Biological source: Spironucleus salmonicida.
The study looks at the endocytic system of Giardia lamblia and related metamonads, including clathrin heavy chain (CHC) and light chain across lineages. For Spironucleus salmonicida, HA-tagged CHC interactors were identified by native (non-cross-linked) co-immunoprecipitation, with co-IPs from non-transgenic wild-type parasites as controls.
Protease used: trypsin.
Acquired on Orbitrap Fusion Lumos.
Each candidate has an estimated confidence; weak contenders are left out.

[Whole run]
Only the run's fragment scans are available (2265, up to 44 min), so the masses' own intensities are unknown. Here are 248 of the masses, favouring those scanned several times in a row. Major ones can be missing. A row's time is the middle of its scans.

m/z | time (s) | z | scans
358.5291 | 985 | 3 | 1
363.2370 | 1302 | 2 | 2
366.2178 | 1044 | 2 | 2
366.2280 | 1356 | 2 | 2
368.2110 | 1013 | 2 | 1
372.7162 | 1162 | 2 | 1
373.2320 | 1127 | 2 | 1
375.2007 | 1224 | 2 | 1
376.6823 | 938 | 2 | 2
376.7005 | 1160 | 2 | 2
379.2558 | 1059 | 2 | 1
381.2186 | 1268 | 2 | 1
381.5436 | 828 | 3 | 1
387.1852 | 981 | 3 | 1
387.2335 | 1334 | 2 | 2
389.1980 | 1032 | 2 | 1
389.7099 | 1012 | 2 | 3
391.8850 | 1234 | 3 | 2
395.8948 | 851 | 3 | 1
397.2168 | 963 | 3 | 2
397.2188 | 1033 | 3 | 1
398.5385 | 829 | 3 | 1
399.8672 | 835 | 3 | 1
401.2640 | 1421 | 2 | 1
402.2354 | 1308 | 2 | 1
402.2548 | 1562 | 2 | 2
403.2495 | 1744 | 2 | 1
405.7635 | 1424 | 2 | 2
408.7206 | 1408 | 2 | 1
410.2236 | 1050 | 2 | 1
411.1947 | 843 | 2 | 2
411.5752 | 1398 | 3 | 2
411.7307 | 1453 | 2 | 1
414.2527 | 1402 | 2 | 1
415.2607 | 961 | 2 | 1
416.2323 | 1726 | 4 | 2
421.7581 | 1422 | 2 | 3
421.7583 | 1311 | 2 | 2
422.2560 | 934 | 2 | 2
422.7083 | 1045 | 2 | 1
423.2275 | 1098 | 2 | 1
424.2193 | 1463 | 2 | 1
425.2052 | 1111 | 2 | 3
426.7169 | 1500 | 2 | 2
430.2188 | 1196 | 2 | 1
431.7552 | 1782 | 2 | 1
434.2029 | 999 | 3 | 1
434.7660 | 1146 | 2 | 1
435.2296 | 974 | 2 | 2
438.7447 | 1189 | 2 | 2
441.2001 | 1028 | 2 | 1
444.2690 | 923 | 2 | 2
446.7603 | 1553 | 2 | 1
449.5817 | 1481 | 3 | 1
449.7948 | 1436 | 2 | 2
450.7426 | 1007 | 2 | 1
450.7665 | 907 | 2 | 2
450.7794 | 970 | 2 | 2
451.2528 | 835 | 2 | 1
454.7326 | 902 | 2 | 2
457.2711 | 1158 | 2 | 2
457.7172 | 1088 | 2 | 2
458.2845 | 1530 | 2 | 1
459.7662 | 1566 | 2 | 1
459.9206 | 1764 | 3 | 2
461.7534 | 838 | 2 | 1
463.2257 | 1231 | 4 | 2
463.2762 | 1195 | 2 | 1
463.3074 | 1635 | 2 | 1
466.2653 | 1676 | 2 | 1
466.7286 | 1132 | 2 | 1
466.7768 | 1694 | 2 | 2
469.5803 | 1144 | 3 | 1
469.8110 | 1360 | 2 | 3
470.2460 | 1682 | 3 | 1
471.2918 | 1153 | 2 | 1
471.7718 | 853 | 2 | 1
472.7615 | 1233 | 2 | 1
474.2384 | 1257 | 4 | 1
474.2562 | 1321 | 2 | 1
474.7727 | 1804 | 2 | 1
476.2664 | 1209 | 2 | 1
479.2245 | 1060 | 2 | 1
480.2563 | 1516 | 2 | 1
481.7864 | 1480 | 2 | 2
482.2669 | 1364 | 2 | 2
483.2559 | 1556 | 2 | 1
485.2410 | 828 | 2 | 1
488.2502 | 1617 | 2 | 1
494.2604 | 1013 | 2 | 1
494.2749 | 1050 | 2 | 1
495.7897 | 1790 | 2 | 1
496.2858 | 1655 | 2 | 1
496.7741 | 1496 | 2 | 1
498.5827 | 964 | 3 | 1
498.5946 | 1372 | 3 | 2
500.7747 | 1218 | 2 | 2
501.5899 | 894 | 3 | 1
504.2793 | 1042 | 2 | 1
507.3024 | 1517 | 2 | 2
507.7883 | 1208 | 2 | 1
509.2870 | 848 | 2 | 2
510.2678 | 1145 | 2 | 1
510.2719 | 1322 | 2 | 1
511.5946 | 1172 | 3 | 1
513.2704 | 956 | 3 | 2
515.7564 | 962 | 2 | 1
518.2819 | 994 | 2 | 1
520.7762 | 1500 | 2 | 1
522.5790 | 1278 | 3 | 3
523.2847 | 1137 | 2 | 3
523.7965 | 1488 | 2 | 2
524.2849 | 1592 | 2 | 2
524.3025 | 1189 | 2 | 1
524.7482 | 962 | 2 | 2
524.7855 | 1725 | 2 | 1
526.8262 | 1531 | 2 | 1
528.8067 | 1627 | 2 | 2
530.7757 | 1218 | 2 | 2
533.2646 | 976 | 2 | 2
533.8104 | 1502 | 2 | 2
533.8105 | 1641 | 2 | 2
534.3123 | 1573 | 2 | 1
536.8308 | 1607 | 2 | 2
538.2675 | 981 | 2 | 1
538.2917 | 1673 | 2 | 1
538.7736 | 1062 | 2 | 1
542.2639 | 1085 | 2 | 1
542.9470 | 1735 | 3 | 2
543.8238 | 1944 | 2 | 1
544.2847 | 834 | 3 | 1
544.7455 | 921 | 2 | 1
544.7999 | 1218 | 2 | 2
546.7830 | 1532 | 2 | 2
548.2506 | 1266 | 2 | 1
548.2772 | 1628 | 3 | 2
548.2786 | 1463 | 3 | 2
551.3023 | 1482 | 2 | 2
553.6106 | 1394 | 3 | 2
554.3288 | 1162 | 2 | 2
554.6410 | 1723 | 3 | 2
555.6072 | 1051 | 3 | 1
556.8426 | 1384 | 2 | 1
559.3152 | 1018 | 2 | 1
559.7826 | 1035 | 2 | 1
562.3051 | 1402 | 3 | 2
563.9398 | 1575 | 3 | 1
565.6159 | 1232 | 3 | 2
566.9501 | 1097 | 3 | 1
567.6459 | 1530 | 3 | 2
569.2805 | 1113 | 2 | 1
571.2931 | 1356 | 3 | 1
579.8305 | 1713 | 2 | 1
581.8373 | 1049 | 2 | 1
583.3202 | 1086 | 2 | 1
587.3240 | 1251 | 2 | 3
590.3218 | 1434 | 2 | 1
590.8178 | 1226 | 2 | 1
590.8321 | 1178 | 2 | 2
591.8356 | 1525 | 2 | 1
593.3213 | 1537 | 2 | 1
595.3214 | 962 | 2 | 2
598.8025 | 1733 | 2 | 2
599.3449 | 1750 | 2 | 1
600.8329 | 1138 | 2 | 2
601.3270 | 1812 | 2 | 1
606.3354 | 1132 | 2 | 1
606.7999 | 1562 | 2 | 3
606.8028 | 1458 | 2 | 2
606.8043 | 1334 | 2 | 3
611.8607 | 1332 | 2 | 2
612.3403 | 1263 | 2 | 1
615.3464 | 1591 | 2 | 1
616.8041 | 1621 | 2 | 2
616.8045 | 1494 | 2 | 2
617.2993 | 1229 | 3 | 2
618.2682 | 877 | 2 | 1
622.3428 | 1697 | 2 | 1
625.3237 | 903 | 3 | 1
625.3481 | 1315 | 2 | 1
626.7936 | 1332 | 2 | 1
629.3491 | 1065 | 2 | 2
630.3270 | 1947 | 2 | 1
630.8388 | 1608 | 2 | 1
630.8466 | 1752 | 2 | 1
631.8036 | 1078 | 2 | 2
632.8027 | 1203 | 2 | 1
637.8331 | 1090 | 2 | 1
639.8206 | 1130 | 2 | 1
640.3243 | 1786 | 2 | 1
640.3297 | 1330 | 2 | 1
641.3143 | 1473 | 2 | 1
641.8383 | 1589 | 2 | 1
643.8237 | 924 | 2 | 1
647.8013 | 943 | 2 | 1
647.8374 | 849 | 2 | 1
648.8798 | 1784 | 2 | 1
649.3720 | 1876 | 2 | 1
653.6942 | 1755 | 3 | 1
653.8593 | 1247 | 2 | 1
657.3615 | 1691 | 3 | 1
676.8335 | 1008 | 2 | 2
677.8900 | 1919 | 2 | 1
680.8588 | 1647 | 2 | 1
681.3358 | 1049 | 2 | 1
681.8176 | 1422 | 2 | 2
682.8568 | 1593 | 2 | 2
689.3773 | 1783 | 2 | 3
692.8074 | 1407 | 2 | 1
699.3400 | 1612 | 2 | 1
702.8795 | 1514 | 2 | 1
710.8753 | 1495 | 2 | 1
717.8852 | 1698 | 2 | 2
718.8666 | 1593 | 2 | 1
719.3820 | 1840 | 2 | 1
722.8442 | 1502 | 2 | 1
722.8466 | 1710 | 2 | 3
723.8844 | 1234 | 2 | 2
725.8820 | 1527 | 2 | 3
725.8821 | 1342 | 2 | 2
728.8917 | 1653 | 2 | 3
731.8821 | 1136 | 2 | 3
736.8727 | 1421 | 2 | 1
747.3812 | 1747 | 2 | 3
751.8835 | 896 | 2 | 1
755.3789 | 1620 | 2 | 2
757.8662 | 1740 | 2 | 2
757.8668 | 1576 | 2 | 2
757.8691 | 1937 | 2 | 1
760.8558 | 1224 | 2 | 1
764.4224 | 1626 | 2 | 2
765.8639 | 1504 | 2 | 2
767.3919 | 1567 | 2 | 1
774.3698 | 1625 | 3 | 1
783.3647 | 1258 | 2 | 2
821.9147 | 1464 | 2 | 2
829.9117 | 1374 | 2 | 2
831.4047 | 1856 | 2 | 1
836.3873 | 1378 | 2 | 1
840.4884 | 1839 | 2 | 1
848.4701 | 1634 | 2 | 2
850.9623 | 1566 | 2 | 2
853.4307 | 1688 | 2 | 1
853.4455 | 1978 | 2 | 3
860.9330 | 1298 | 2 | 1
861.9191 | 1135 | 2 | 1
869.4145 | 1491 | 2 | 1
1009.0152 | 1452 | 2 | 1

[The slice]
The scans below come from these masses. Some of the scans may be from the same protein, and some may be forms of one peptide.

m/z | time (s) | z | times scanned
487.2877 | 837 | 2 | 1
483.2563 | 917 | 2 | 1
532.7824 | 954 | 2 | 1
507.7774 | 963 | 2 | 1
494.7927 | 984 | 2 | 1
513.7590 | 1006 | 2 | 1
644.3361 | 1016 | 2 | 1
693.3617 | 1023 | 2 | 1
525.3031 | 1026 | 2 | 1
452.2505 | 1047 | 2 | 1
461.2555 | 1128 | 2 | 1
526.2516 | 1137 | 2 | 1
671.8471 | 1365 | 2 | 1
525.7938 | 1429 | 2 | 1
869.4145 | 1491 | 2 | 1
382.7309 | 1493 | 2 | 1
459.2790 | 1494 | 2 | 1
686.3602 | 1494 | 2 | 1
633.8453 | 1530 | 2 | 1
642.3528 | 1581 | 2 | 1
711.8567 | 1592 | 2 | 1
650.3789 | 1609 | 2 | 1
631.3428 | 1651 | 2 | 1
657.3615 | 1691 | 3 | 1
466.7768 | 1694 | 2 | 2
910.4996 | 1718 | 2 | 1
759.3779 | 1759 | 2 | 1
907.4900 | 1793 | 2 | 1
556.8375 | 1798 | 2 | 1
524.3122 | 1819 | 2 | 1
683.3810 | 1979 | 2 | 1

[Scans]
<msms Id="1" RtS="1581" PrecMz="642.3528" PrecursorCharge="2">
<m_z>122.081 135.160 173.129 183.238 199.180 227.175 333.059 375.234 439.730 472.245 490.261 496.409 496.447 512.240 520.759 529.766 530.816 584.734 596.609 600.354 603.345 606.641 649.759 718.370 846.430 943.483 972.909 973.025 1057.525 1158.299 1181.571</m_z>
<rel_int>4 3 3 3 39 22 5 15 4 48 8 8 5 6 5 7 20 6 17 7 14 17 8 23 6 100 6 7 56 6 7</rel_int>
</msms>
Explained peaks:
375.23 y3
490.26 y4
603.35 y5
718.37 y6
846.43 y7
943.48 y8
472.25 y8++
1057.53 y9
227.18 b2
520.76 y9-NH3++
199.18 a2
Call: IINPQDLDSIR
Confidence in the match: 0.99
Next best: none
Source protein: EF-hand domain-containing protein (SS50377_14016, V6LP63)

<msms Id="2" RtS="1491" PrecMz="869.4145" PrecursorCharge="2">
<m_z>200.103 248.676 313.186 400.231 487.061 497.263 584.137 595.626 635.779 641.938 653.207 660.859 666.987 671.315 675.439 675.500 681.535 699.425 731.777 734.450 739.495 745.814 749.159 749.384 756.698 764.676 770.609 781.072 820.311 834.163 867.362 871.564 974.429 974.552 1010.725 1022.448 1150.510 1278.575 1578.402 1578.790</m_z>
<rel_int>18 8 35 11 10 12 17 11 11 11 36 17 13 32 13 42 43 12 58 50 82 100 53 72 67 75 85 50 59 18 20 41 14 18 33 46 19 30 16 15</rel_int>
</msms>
Explained peaks:
400.23 y3
1022.45 y9
1150.51 y10
1278.58 y11
200.10 b2
313.19 b3
Call: AQLFQQGTFSDDQPR
Confidence in the match: 0.90
Next best: none
Source protein: Kinase (SS50377_18486, V6LCH9)

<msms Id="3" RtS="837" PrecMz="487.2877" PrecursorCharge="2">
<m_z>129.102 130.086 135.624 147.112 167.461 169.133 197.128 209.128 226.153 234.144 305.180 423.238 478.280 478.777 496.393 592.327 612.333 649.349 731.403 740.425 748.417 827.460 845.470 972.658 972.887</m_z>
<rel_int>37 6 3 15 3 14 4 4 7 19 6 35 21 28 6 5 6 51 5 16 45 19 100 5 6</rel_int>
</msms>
Explained peaks:
147.11 y1
234.14 y2
305.18 y3
592.33 y6
649.35 y7
748.42 y8
845.47 y9
423.24 y9++
226.15 b2
740.43 b8
827.46 b9
129.10 y1-H2O
130.09 y1-NH3
209.13 b2-NH3
478.28 precursor-H2O++
478.78 precursor-NH3++
169.13 internal PV-CO
197.13 internal PV
Call: KPVGSSLASK
Confidence in the match: 0.99
Next best: none
Source protein: Kinase, CAMKK (SS50377_11136, V6LXT7)

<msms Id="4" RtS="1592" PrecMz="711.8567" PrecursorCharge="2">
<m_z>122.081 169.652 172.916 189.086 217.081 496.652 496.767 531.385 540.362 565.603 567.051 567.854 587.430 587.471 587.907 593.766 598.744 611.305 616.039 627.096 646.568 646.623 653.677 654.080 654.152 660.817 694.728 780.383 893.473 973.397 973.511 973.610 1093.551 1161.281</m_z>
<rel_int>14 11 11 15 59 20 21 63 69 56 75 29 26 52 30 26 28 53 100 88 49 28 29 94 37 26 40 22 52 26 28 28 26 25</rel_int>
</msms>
Explained peaks:
780.38 y7
893.47 y8
1093.55 y10
217.08 b2
189.09 a2
Call: SEIAEISSFTNPK
Confidence in the match: 0.90
Next best: none
Source protein: Dynein heavy chain (SS50377_18583, V6LBC6)

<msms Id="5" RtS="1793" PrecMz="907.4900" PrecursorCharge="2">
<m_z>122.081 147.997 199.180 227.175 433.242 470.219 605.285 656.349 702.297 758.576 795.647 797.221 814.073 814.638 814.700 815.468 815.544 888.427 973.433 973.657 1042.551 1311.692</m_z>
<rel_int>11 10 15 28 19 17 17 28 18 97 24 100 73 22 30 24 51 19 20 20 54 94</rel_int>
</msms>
Explained peaks:
433.24 y4
605.29 y6
1042.55 y10
1311.69 y13
656.35 y13++
227.18 b2
199.18 a2
Call: LIFEPTAPVLQGDSAQK
Confidence in the match: 0.90
Next best: none
Source protein: EF-hand domain-containing protein (SS50377_14016, V6LP63)

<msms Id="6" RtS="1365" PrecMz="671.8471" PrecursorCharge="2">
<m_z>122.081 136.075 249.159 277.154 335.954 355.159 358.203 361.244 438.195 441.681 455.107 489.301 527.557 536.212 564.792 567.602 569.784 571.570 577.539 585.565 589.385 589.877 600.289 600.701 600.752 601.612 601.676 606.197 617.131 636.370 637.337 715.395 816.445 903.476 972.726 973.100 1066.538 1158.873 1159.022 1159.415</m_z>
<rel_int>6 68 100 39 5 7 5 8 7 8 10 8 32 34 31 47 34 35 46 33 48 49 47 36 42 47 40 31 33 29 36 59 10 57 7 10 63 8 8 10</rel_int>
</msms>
Explained peaks:
361.24 y3
489.30 y4
715.40 y6
358.20 y6++
816.45 y7
903.48 y8
1066.54 y9
277.15 b2
249.16 a2
355.16 internal PEQ
136.08 imm. Y
Call: YLYSTPEQTIK
Confidence in the match: 0.99
Next best: none
Source protein: Kinase, CAMKK (SS50377_11136, V6LXT7)

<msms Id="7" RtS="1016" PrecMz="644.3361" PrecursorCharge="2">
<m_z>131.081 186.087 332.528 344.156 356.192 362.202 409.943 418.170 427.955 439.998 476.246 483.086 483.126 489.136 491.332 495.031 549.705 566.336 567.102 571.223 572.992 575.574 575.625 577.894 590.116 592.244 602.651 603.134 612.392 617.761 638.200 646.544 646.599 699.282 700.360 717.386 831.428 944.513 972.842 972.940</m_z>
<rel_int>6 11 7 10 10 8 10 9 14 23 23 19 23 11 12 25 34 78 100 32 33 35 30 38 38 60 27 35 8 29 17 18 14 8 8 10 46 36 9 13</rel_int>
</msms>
Explained peaks:
362.20 y3
476.25 y4
717.39 y6
831.43 y7
944.51 y8
344.16 b4
700.36 y6-NH3
131.08 a2
Call: SAGQLNQLNSQK
Confidence in the match: 0.90
Next best: none
Source protein: Uncharacterized protein (SS50377_19235, V6LAM0)

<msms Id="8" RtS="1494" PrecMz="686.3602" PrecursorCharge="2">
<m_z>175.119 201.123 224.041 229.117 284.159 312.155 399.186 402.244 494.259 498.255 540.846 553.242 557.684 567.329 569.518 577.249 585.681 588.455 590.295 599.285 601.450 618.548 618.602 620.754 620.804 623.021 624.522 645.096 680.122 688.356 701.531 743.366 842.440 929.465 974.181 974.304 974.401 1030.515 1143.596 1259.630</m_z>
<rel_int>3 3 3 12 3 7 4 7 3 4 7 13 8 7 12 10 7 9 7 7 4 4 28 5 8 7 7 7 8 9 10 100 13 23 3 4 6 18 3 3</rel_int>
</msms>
Explained peaks:
175.12 y1
402.24 y3
743.37 y6
842.44 y7
929.47 y8
1030.52 y9
1143.60 y10
229.12 b2
620.80 y11-H2O++
201.12 a2
284.16 internal SVP
Call: IDLTSVPEDVQR
Confidence in the match: 0.99
Next best: none
Source protein: Uncharacterized protein (SS50377_14109, V6LNA4)

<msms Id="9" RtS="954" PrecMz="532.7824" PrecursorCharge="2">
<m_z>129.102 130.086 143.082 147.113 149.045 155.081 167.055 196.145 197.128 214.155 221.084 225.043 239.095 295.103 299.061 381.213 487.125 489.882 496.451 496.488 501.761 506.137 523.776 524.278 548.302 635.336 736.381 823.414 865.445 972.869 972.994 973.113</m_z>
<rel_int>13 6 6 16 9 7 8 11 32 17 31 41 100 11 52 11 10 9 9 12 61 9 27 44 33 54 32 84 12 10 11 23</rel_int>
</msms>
Explained peaks:
147.11 y1
548.30 y5
635.34 y6
736.38 y7
823.41 y8
129.10 y1-H2O
130.09 y1-NH3
214.16 a2
523.78 precursor-H2O++
Call: QLSTSSNSLK
Confidence in the match: 0.99
Next best: none
Source protein: Uncharacterized protein (SS50377_19235, V6LAM0)

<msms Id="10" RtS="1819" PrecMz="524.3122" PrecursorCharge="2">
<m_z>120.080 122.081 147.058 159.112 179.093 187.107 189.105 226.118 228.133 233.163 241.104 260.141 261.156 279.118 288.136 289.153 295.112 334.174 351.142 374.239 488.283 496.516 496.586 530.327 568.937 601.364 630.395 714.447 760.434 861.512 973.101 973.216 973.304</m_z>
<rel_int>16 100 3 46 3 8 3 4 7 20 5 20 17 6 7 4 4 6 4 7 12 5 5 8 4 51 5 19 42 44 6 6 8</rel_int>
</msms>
Explained peaks:
261.16 y2
374.24 y3
488.28 y4
601.36 y5
714.45 y6
861.51 y7
187.11 b2
334.17 b3
159.11 a2
228.13 internal LN
120.08 imm. F
Call: SVFLLNINK
Confidence in the match: 0.99
Next best: none
Source protein: Kinase, CAMKK (SS50377_11136, V6LXT7)

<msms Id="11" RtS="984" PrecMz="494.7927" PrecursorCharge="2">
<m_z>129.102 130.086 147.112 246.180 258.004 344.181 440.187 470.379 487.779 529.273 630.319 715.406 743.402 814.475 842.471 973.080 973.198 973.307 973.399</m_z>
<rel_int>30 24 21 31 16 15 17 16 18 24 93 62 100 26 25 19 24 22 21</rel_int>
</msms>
Explained peaks:
147.11 y1
246.18 y2
529.27 b5
630.32 b6
743.40 b7
842.47 b8
129.10 y1-H2O
130.09 y1-NH3
715.41 a7
814.48 a8
344.18 internal ETI
Call: RSVGETIVK
Confidence in the match: 0.85
Next best: none
Source protein: Uncharacterized protein (SS50377_19235, V6LAM0)

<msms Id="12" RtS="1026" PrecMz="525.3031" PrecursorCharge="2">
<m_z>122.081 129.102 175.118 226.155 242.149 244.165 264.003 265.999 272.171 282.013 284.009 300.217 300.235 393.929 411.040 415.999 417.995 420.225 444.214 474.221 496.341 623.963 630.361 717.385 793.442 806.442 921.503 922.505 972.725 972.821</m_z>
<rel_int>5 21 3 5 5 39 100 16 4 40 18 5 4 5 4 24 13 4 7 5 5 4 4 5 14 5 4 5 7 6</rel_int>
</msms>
Explained peaks:
244.17 y2
793.44 y7
921.50 y8
420.23 b3
806.44 b7
129.10 y1-H2O
226.16 y2-H2O
Call: KQYVSSIPK
Confidence in the match: 0.99
Next best: none
Source protein: EF-hand domain-containing protein (SS50377_14016, V6LP63)

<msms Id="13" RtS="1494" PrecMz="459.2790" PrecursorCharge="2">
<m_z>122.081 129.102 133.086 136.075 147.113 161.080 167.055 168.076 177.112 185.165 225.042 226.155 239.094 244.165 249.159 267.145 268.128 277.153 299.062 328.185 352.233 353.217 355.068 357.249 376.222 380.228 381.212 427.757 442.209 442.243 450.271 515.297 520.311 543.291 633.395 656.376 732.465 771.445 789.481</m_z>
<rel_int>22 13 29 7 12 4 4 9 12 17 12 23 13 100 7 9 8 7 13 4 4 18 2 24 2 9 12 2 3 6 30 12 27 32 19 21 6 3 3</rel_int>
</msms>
Explained peaks:
147.11 y1
244.17 y2
357.25 y3
520.31 y4
633.40 y5
732.47 y6
789.48 y7
129.10 y1-H2O
226.16 y2-H2O
168.08 b2-H2O
267.15 b3-H2O
268.13 b3-NH3
380.23 b4-H2O
381.21 b4-NH3
543.29 b5-H2O
656.38 b6-H2O
450.27 precursor-H2O++
249.16 internal IY-CO
277.15 internal IY
376.22 internal VIY
136.08 imm. Y
Call: QGVIYLPK
Confidence in the match: 0.90
Next best: none
Source protein: EF-hand domain-containing protein (SS50377_14016, V6LP63)

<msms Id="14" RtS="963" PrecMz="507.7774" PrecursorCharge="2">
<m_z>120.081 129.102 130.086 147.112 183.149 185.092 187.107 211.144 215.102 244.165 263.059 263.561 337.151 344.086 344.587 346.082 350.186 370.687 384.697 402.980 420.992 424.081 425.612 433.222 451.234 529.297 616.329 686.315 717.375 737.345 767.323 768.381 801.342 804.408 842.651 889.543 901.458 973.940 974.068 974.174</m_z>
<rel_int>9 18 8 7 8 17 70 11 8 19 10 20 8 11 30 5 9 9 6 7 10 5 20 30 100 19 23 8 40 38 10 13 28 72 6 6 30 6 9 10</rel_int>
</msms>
Explained peaks:
147.11 y1
244.17 y2
529.30 y5
616.33 y6
717.38 y7
804.41 y8
901.46 y9
451.23 y9++
211.14 b2
129.10 y1-H2O
130.09 y1-NH3
350.19 y7-H2O++
183.15 a2
185.09 internal PS
Call: LPSTSPSTPK
Confidence in the match: 0.99
Next best: none
Source protein: EF-hand domain-containing protein (SS50377_14016, V6LP63)

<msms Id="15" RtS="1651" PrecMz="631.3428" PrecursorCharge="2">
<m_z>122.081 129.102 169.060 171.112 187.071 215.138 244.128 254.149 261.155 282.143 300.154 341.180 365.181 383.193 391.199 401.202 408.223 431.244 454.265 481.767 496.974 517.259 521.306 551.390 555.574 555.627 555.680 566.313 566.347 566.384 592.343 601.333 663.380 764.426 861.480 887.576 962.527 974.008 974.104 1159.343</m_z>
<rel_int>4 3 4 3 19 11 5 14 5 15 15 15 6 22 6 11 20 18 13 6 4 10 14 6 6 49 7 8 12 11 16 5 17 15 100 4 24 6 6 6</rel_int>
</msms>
Explained peaks:
261.16 y2
408.22 y3
521.31 y4
592.34 y5
663.38 y6
764.43 y7
861.48 y8
431.24 y8++
962.53 y9
481.77 y9++
187.07 b2
300.15 b3
401.20 b4
129.10 y1-H2O
244.13 y2-NH3
391.20 y3-NH3
169.06 b2-H2O
282.14 b3-H2O
383.19 b4-H2O
171.11 internal GL
215.14 internal LT
341.18 internal PTAA
454.27 internal PTAAI
601.33 internal PTAAIF
Call: EGLTPTAAIFNK
Confidence in the match: 0.99
Next best: none
Source protein: Uncharacterized protein (SS50377_14109, V6LNA4)

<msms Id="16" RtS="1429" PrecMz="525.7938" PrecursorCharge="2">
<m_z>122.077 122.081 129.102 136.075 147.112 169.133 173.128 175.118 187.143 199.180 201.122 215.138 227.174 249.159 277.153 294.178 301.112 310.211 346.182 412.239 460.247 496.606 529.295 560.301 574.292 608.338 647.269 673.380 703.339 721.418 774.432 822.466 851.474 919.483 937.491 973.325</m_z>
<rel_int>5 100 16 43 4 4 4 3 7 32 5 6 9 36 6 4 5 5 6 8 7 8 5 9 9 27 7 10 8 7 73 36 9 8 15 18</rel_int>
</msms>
Explained peaks:
147.11 y1
560.30 y5
673.38 y6
774.43 y7
937.49 y8
277.15 b2
129.10 y1-H2O
919.48 y8-H2O
460.25 y8-H2O++
249.16 a2
301.11 internal NEG
136.08 imm. Y
Call: LYTINEGLK
Confidence in the match: 0.99
Next best: none
Source protein: Kinase (SS50377_18486, V6LCH9)

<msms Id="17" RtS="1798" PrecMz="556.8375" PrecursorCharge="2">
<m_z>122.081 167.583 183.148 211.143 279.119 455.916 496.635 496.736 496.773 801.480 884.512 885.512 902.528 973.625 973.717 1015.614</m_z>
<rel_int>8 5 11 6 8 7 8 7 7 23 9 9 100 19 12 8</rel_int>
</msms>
Explained peaks:
801.48 y7
902.53 y8
1015.61 y9
211.14 b2
884.51 y8-H2O
885.51 y8-NH3
183.15 a2
Call: PITSAIELIR
Confidence in the match: 0.90
Next best: none
Source protein: EF-hand domain-containing protein (SS50377_14016, V6LP63)

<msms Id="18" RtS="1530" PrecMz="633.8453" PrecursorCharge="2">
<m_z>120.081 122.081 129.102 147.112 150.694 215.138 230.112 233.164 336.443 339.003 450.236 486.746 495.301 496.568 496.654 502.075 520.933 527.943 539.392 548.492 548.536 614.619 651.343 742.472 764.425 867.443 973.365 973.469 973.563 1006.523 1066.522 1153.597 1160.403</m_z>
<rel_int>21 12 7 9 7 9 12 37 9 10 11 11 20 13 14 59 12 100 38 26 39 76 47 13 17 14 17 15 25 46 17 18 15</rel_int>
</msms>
Explained peaks:
147.11 y1
651.34 y5
764.43 y6
1006.52 y8
1153.60 y9
129.10 y1-H2O
233.16 a2
120.08 imm. F
Call: IFNQLVNYQK
Confidence in the match: 0.90
Next best: none
Source protein: Uncharacterized protein (SS50377_19235, V6LAM0)

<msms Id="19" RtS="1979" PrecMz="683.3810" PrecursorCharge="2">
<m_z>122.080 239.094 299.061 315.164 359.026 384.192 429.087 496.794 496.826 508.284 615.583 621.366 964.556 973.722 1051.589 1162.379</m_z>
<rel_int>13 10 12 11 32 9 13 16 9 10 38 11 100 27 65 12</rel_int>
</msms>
Explained peaks:
508.28 y4
621.37 y5
964.56 y8
1051.59 y9
315.16 b3
Call: NSISPFVLYAVR
Confidence in the match: 0.90
Next best: none
Source protein: Uncharacterized protein (SS50377_19235, V6LAM0)

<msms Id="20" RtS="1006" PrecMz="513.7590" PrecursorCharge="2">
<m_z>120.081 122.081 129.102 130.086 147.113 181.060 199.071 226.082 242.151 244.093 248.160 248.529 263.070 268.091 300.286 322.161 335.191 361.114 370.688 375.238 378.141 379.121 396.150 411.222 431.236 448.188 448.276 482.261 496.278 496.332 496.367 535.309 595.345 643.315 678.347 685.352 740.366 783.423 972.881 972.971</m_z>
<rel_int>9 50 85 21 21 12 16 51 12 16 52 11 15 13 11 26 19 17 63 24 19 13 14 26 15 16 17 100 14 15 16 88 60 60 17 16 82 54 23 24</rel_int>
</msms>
Explained peaks:
147.11 y1
248.16 y2
411.22 y3
482.26 y4
595.35 y5
783.42 y7
244.09 b2
129.10 y1-H2O
130.09 y1-NH3
226.08 b2-H2O
Call: ENSTLAYTK
Confidence in the match: 0.99
Next best: none
Source protein: Uncharacterized protein (SS50377_19235, V6LAM0)
Another precursor seems to contribute: IQDKEAIPPDQQR [z=3] - b2 242.15, y3 431.24, y5 643.32, b6 685.35, y6 740.37

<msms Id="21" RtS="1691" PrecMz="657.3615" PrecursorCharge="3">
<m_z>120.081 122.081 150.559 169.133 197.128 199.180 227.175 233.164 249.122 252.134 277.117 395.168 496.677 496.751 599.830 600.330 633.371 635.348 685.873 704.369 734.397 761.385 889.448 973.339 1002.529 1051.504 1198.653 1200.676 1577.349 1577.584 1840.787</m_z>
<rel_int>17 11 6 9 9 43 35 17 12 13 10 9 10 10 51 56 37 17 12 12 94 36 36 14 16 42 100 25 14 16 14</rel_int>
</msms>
Compared with scan 5, the neutral mass is about 156.10 Da heavier. Recurring here: that scan's b2. Moved by the same mass, divided by the ion's charge: that scan's y6 to 761.39 (y7 here), y10 to 1198.65 (y11 here), y13++ to 734.40 (y14++ here).
Explained peaks:
704.37 y6
761.39 y7
889.45 y8
1002.53 y9
1198.65 y11
599.83 y11++
635.35 y12++
685.87 y13++
734.40 y14++
227.18 b2
199.18 a2
169.13 internal PV-CO
197.13 internal PV
249.12 internal FE-CO
277.12 internal FE
120.08 imm. F
600.33 y11++ isotope
Call: LIFEPTAPVLQGDSAQKR
Confidence in the match: 0.99
Next best: none
Source protein: EF-hand domain-containing protein (SS50377_14016, V6LP63)

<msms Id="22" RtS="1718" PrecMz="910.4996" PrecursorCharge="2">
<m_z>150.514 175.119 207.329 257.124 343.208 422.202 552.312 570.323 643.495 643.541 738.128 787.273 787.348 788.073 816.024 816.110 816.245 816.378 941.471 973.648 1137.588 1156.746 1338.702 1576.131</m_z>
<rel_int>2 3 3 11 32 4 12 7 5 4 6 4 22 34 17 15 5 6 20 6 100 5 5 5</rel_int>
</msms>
Explained peaks:
175.12 y1
343.21 y3
941.47 y9
1137.59 y11
570.32 b5
552.31 b5-H2O
257.12 internal QQ
Call: IIQQSIPVPSLDADPAR
Confidence in the match: 0.90
Next best: none
Source protein: EF-hand domain-containing protein (SS50377_14016, V6LP63)

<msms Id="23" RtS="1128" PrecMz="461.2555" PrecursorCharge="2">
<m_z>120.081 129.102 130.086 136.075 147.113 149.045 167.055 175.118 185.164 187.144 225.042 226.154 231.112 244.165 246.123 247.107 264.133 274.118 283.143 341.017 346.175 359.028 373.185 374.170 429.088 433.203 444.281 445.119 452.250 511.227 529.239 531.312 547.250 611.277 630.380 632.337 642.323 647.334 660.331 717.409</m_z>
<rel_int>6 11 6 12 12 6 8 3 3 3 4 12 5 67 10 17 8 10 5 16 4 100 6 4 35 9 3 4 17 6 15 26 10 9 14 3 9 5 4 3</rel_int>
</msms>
Explained peaks:
147.11 y1
244.17 y2
444.28 y4
531.31 y5
630.38 y6
129.10 y1-H2O
130.09 y1-NH3
226.15 y2-H2O
274.12 b2-H2O
373.19 b3-H2O
374.17 b3-NH3
547.25 b5-H2O
660.33 b6-H2O
264.13 a2
452.25 precursor-H2O++
136.08 imm. Y
Call: QYVSSIPK
Confidence in the match: 0.99
Next best: none
Source protein: EF-hand domain-containing protein (SS50377_14016, V6LP63)

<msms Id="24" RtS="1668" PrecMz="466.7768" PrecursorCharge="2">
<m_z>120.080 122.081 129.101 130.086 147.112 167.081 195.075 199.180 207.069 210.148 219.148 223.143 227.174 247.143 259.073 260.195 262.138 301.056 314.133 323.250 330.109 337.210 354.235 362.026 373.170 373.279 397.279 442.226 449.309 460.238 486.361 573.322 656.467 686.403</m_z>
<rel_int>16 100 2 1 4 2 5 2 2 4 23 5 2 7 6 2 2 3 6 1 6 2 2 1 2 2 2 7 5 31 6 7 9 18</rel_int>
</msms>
Explained peaks:
147.11 y1
262.14 y2
460.24 y4
573.32 y5
686.40 y6
247.14 b2
129.10 y1-H2O
130.09 y1-NH3
442.23 y4-H2O
219.15 a2
314.13 internal PTD
120.08 imm. F
Call: FVLLPTDK
Confidence in the match: 0.99
Next best: none
Source protein: Kinase (SS50377_18486, V6LCH9)

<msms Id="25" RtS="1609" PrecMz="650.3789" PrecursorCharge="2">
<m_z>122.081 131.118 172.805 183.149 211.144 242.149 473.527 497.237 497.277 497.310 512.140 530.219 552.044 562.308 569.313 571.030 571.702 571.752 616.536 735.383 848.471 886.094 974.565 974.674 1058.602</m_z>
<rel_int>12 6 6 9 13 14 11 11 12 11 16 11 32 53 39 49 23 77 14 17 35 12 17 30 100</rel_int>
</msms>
Explained peaks:
735.38 y7
848.47 y8
1058.60 y10
242.15 b2
Call: LQPIILTGDTTK
Confidence in the match: 0.75
Next best: none
Source protein: Dynein heavy chain (SS50377_18583, V6LBC6), if the peptide is right

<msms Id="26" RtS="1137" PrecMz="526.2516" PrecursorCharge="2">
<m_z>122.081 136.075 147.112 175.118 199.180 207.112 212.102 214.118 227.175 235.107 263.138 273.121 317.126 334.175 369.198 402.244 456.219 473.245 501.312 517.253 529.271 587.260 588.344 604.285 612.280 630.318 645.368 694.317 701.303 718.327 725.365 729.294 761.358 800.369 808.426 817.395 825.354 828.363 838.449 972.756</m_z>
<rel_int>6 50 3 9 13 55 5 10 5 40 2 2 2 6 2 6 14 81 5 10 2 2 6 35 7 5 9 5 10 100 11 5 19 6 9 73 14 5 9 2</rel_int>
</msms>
Explained peaks:
175.12 y1
473.25 y4
604.29 y5
718.33 y6
817.40 y7
235.11 b2
334.18 b3
456.22 y4-NH3
587.26 y5-NH3
701.30 y6-NH3
800.37 y7-NH3
207.11 a2
212.10 internal PN
214.12 internal VN
263.14 internal YV
136.08 imm. Y
Call: AYVNMPNSR
Confidence in the match: 0.99
Next best: none
Source protein: EF-hand domain-containing protein (SS50377_14016, V6LP63)

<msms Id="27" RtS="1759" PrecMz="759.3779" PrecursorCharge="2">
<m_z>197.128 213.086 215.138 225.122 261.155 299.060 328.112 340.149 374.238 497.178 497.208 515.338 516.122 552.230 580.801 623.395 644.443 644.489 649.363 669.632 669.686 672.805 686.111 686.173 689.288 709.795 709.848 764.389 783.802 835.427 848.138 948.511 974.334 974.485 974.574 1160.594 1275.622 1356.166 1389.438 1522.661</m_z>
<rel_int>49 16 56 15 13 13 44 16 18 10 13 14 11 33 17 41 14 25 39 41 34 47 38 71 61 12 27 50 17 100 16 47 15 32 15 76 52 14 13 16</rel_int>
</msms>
Explained peaks:
261.16 y2
374.24 y3
649.36 y5
764.39 y6
835.43 y7
948.51 y8
1160.59 y10
580.80 y10++
1275.62 y11
225.12 b2-H2O
340.15 b3-H2O
552.23 b5-H2O
215.14 a2
213.09 internal DP
328.11 internal DPD
Call: EIDPDLADFQLNK
Confidence in the match: 0.99
Next best: none
Source protein: Uncharacterized protein (SS50377_14109, V6LNA4)

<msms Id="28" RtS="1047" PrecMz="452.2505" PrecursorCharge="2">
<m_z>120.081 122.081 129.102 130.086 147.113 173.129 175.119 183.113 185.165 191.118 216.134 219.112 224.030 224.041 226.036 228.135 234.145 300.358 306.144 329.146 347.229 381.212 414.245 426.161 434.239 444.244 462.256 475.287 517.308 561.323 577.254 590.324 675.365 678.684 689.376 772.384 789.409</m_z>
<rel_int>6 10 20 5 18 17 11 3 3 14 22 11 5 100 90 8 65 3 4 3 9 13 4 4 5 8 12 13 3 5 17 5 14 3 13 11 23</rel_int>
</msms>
Explained peaks:
147.11 y1
234.15 y2
347.23 y3
462.26 y4
561.32 y5
675.37 y6
789.41 y7
228.14 b2
129.10 y1-H2O
130.09 y1-NH3
216.13 y2-H2O
444.24 y4-H2O
772.38 y7-NH3
329.15 internal NVD
Call: INNVDLSK via the M+1 peak
Confidence in the match: 0.90
Next best: none

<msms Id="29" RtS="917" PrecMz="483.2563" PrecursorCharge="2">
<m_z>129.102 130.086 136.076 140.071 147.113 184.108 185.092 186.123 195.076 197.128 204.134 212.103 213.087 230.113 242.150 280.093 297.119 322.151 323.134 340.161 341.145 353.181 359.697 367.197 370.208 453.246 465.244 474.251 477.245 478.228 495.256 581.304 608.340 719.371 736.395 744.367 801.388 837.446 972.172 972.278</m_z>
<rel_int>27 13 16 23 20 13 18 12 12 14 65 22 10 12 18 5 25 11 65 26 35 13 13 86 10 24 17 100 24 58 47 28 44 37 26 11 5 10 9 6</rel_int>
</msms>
Explained peaks:
147.11 y1
204.13 y2
367.20 y3
495.26 y4
608.34 y5
736.40 y6
837.45 y7
230.11 b2
129.10 y1-H2O
130.09 y1-NH3
186.12 y2-H2O
477.25 y4-H2O
478.23 y4-NH3
719.37 y6-NH3
212.10 b2-H2O
213.09 b2-NH3
340.16 b3-H2O
341.15 b3-NH3
453.25 b4-H2O
581.30 b5-H2O
744.37 b6-H2O
801.39 b7-H2O
474.25 precursor-H2O++
242.15 internal QI
370.21 internal QIQ
136.08 imm. Y
Call: QTQIQYGK
Confidence in the match: 0.99
Next best: none
Source protein: Kinase, CAMKK (SS50377_11136, V6LXT7)

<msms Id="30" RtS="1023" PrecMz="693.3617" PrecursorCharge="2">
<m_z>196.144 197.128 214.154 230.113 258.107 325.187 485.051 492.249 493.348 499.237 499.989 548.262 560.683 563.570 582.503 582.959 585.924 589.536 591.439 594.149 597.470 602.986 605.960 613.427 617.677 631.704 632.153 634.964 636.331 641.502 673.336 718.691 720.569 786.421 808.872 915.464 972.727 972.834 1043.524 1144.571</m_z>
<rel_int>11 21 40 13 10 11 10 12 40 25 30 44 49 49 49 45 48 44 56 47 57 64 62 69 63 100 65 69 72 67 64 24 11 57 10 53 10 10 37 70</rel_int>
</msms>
Explained peaks:
673.34 y5
786.42 y6
915.46 y7
1043.52 y8
1144.57 y9
325.19 b3-H2O
214.15 a2
Call: QLTQEIQQNQR
Confidence in the match: 0.99
Next best: none
Source protein: Kinase (SS50377_18486, V6LCH9)

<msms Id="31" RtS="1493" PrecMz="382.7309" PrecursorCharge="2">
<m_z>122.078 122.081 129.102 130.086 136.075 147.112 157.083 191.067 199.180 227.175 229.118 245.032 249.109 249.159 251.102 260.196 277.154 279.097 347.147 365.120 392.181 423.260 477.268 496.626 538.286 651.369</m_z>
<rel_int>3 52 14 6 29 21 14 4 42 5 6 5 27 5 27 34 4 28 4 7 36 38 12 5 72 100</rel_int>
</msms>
Explained peaks: -
Call: unassigned

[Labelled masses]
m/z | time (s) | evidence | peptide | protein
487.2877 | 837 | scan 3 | KPVGSSLASK | Kinase, CAMKK (V6LXT7)
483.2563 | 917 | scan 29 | QTQIQYGK | Kinase, CAMKK (V6LXT7)
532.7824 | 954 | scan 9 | QLSTSSNSLK | Uncharacterized protein (V6LAM0)
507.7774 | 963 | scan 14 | LPSTSPSTPK | EF-hand domain-containing protein (V6LP63)
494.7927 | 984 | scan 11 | RSVGETIVK | Uncharacterized protein (V6LAM0)
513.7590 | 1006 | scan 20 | ENSTLAYTK | Uncharacterized protein (V6LAM0)
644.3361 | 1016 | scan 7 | SAGQLNQLNSQK | Uncharacterized protein (V6LAM0)
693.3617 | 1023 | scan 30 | QLTQEIQQNQR | Kinase (V6LCH9)
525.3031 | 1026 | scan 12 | KQYVSSIPK | EF-hand domain-containing protein (V6LP63)
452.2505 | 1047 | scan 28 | INNVDLSK via the M+1 peak | -
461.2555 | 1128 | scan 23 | QYVSSIPK | EF-hand domain-containing protein (V6LP63)
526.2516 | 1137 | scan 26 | AYVNMPNSR | EF-hand domain-containing protein (V6LP63)
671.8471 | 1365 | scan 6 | YLYSTPEQTIK | Kinase, CAMKK (V6LXT7)
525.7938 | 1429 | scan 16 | LYTINEGLK | Kinase (V6LCH9)
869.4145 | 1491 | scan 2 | AQLFQQGTFSDDQPR | Kinase (V6LCH9)
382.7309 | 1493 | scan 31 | unassigned | -
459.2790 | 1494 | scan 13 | QGVIYLPK | EF-hand domain-containing protein (V6LP63)
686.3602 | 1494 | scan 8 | IDLTSVPEDVQR | Uncharacterized protein (V6LNA4)
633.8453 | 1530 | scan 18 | IFNQLVNYQK | Uncharacterized protein (V6LAM0)
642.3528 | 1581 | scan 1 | IINPQDLDSIR | EF-hand domain-containing protein (V6LP63)
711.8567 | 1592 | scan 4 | SEIAEISSFTNPK | Dynein heavy chain (V6LBC6)
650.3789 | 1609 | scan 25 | LQPIILTGDTTK (uncertain) | Dynein heavy chain (V6LBC6), if the peptide is right
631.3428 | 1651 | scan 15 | EGLTPTAAIFNK | Uncharacterized protein (V6LNA4)
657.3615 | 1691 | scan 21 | LIFEPTAPVLQGDSAQKR | EF-hand domain-containing protein (V6LP63)
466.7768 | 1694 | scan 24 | FVLLPTDK | Kinase (V6LCH9)
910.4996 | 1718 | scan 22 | IIQQSIPVPSLDADPAR | EF-hand domain-containing protein (V6LP63)
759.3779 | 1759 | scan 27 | EIDPDLADFQLNK | Uncharacterized protein (V6LNA4)
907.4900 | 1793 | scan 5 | LIFEPTAPVLQGDSAQK | EF-hand domain-containing protein (V6LP63)
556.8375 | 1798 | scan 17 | PITSAIELIR | EF-hand domain-containing protein (V6LP63)
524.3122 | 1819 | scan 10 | SVFLLNINK | Kinase, CAMKK (V6LXT7)
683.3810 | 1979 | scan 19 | NSISPFVLYAVR | Uncharacterized protein (V6LAM0)

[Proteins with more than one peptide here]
- Scans 1, 5, 12, 13, 14, 17, 21, 22, 23 and 26: 10 peptides of EF-hand domain-containing protein (SS50377_14016, V6LP63). These scans cover residues 2-22, 173-190, 867-875, 1182-1189, 1373-1381, 1437-1446 and 1866-1882 of its 1943 residues.
- Scans 2, 16, 24 and 30: 4 peptides of Kinase (SS50377_18486, V6LCH9). These scans cover residues 607-615, 647-657, 847-854 and 1044-1058 of its 1191 residues.
- Scans 3, 6, 10 and 29: 4 peptides of Kinase, CAMKK (SS50377_11136, V6LXT7). These scans cover residues 397-407, 501-510, 658-665 and 997-1005 of its 1451 residues.
- Scans 7, 9, 11, 18, 19 and 20: 6 peptides of Uncharacterized protein (SS50377_19235, V6LAM0). These scans cover residues 1260-1269, 1396-1407, 1977-1986, 2143-2154, 3185-3193 and 3412-3420 of its 4438 residues.
- Scans 8, 15 and 27: 3 peptides of Uncharacterized protein (SS50377_14109, V6LNA4). These scans cover residues 429-440, 484-496 and 828-839 of its 1537 residues.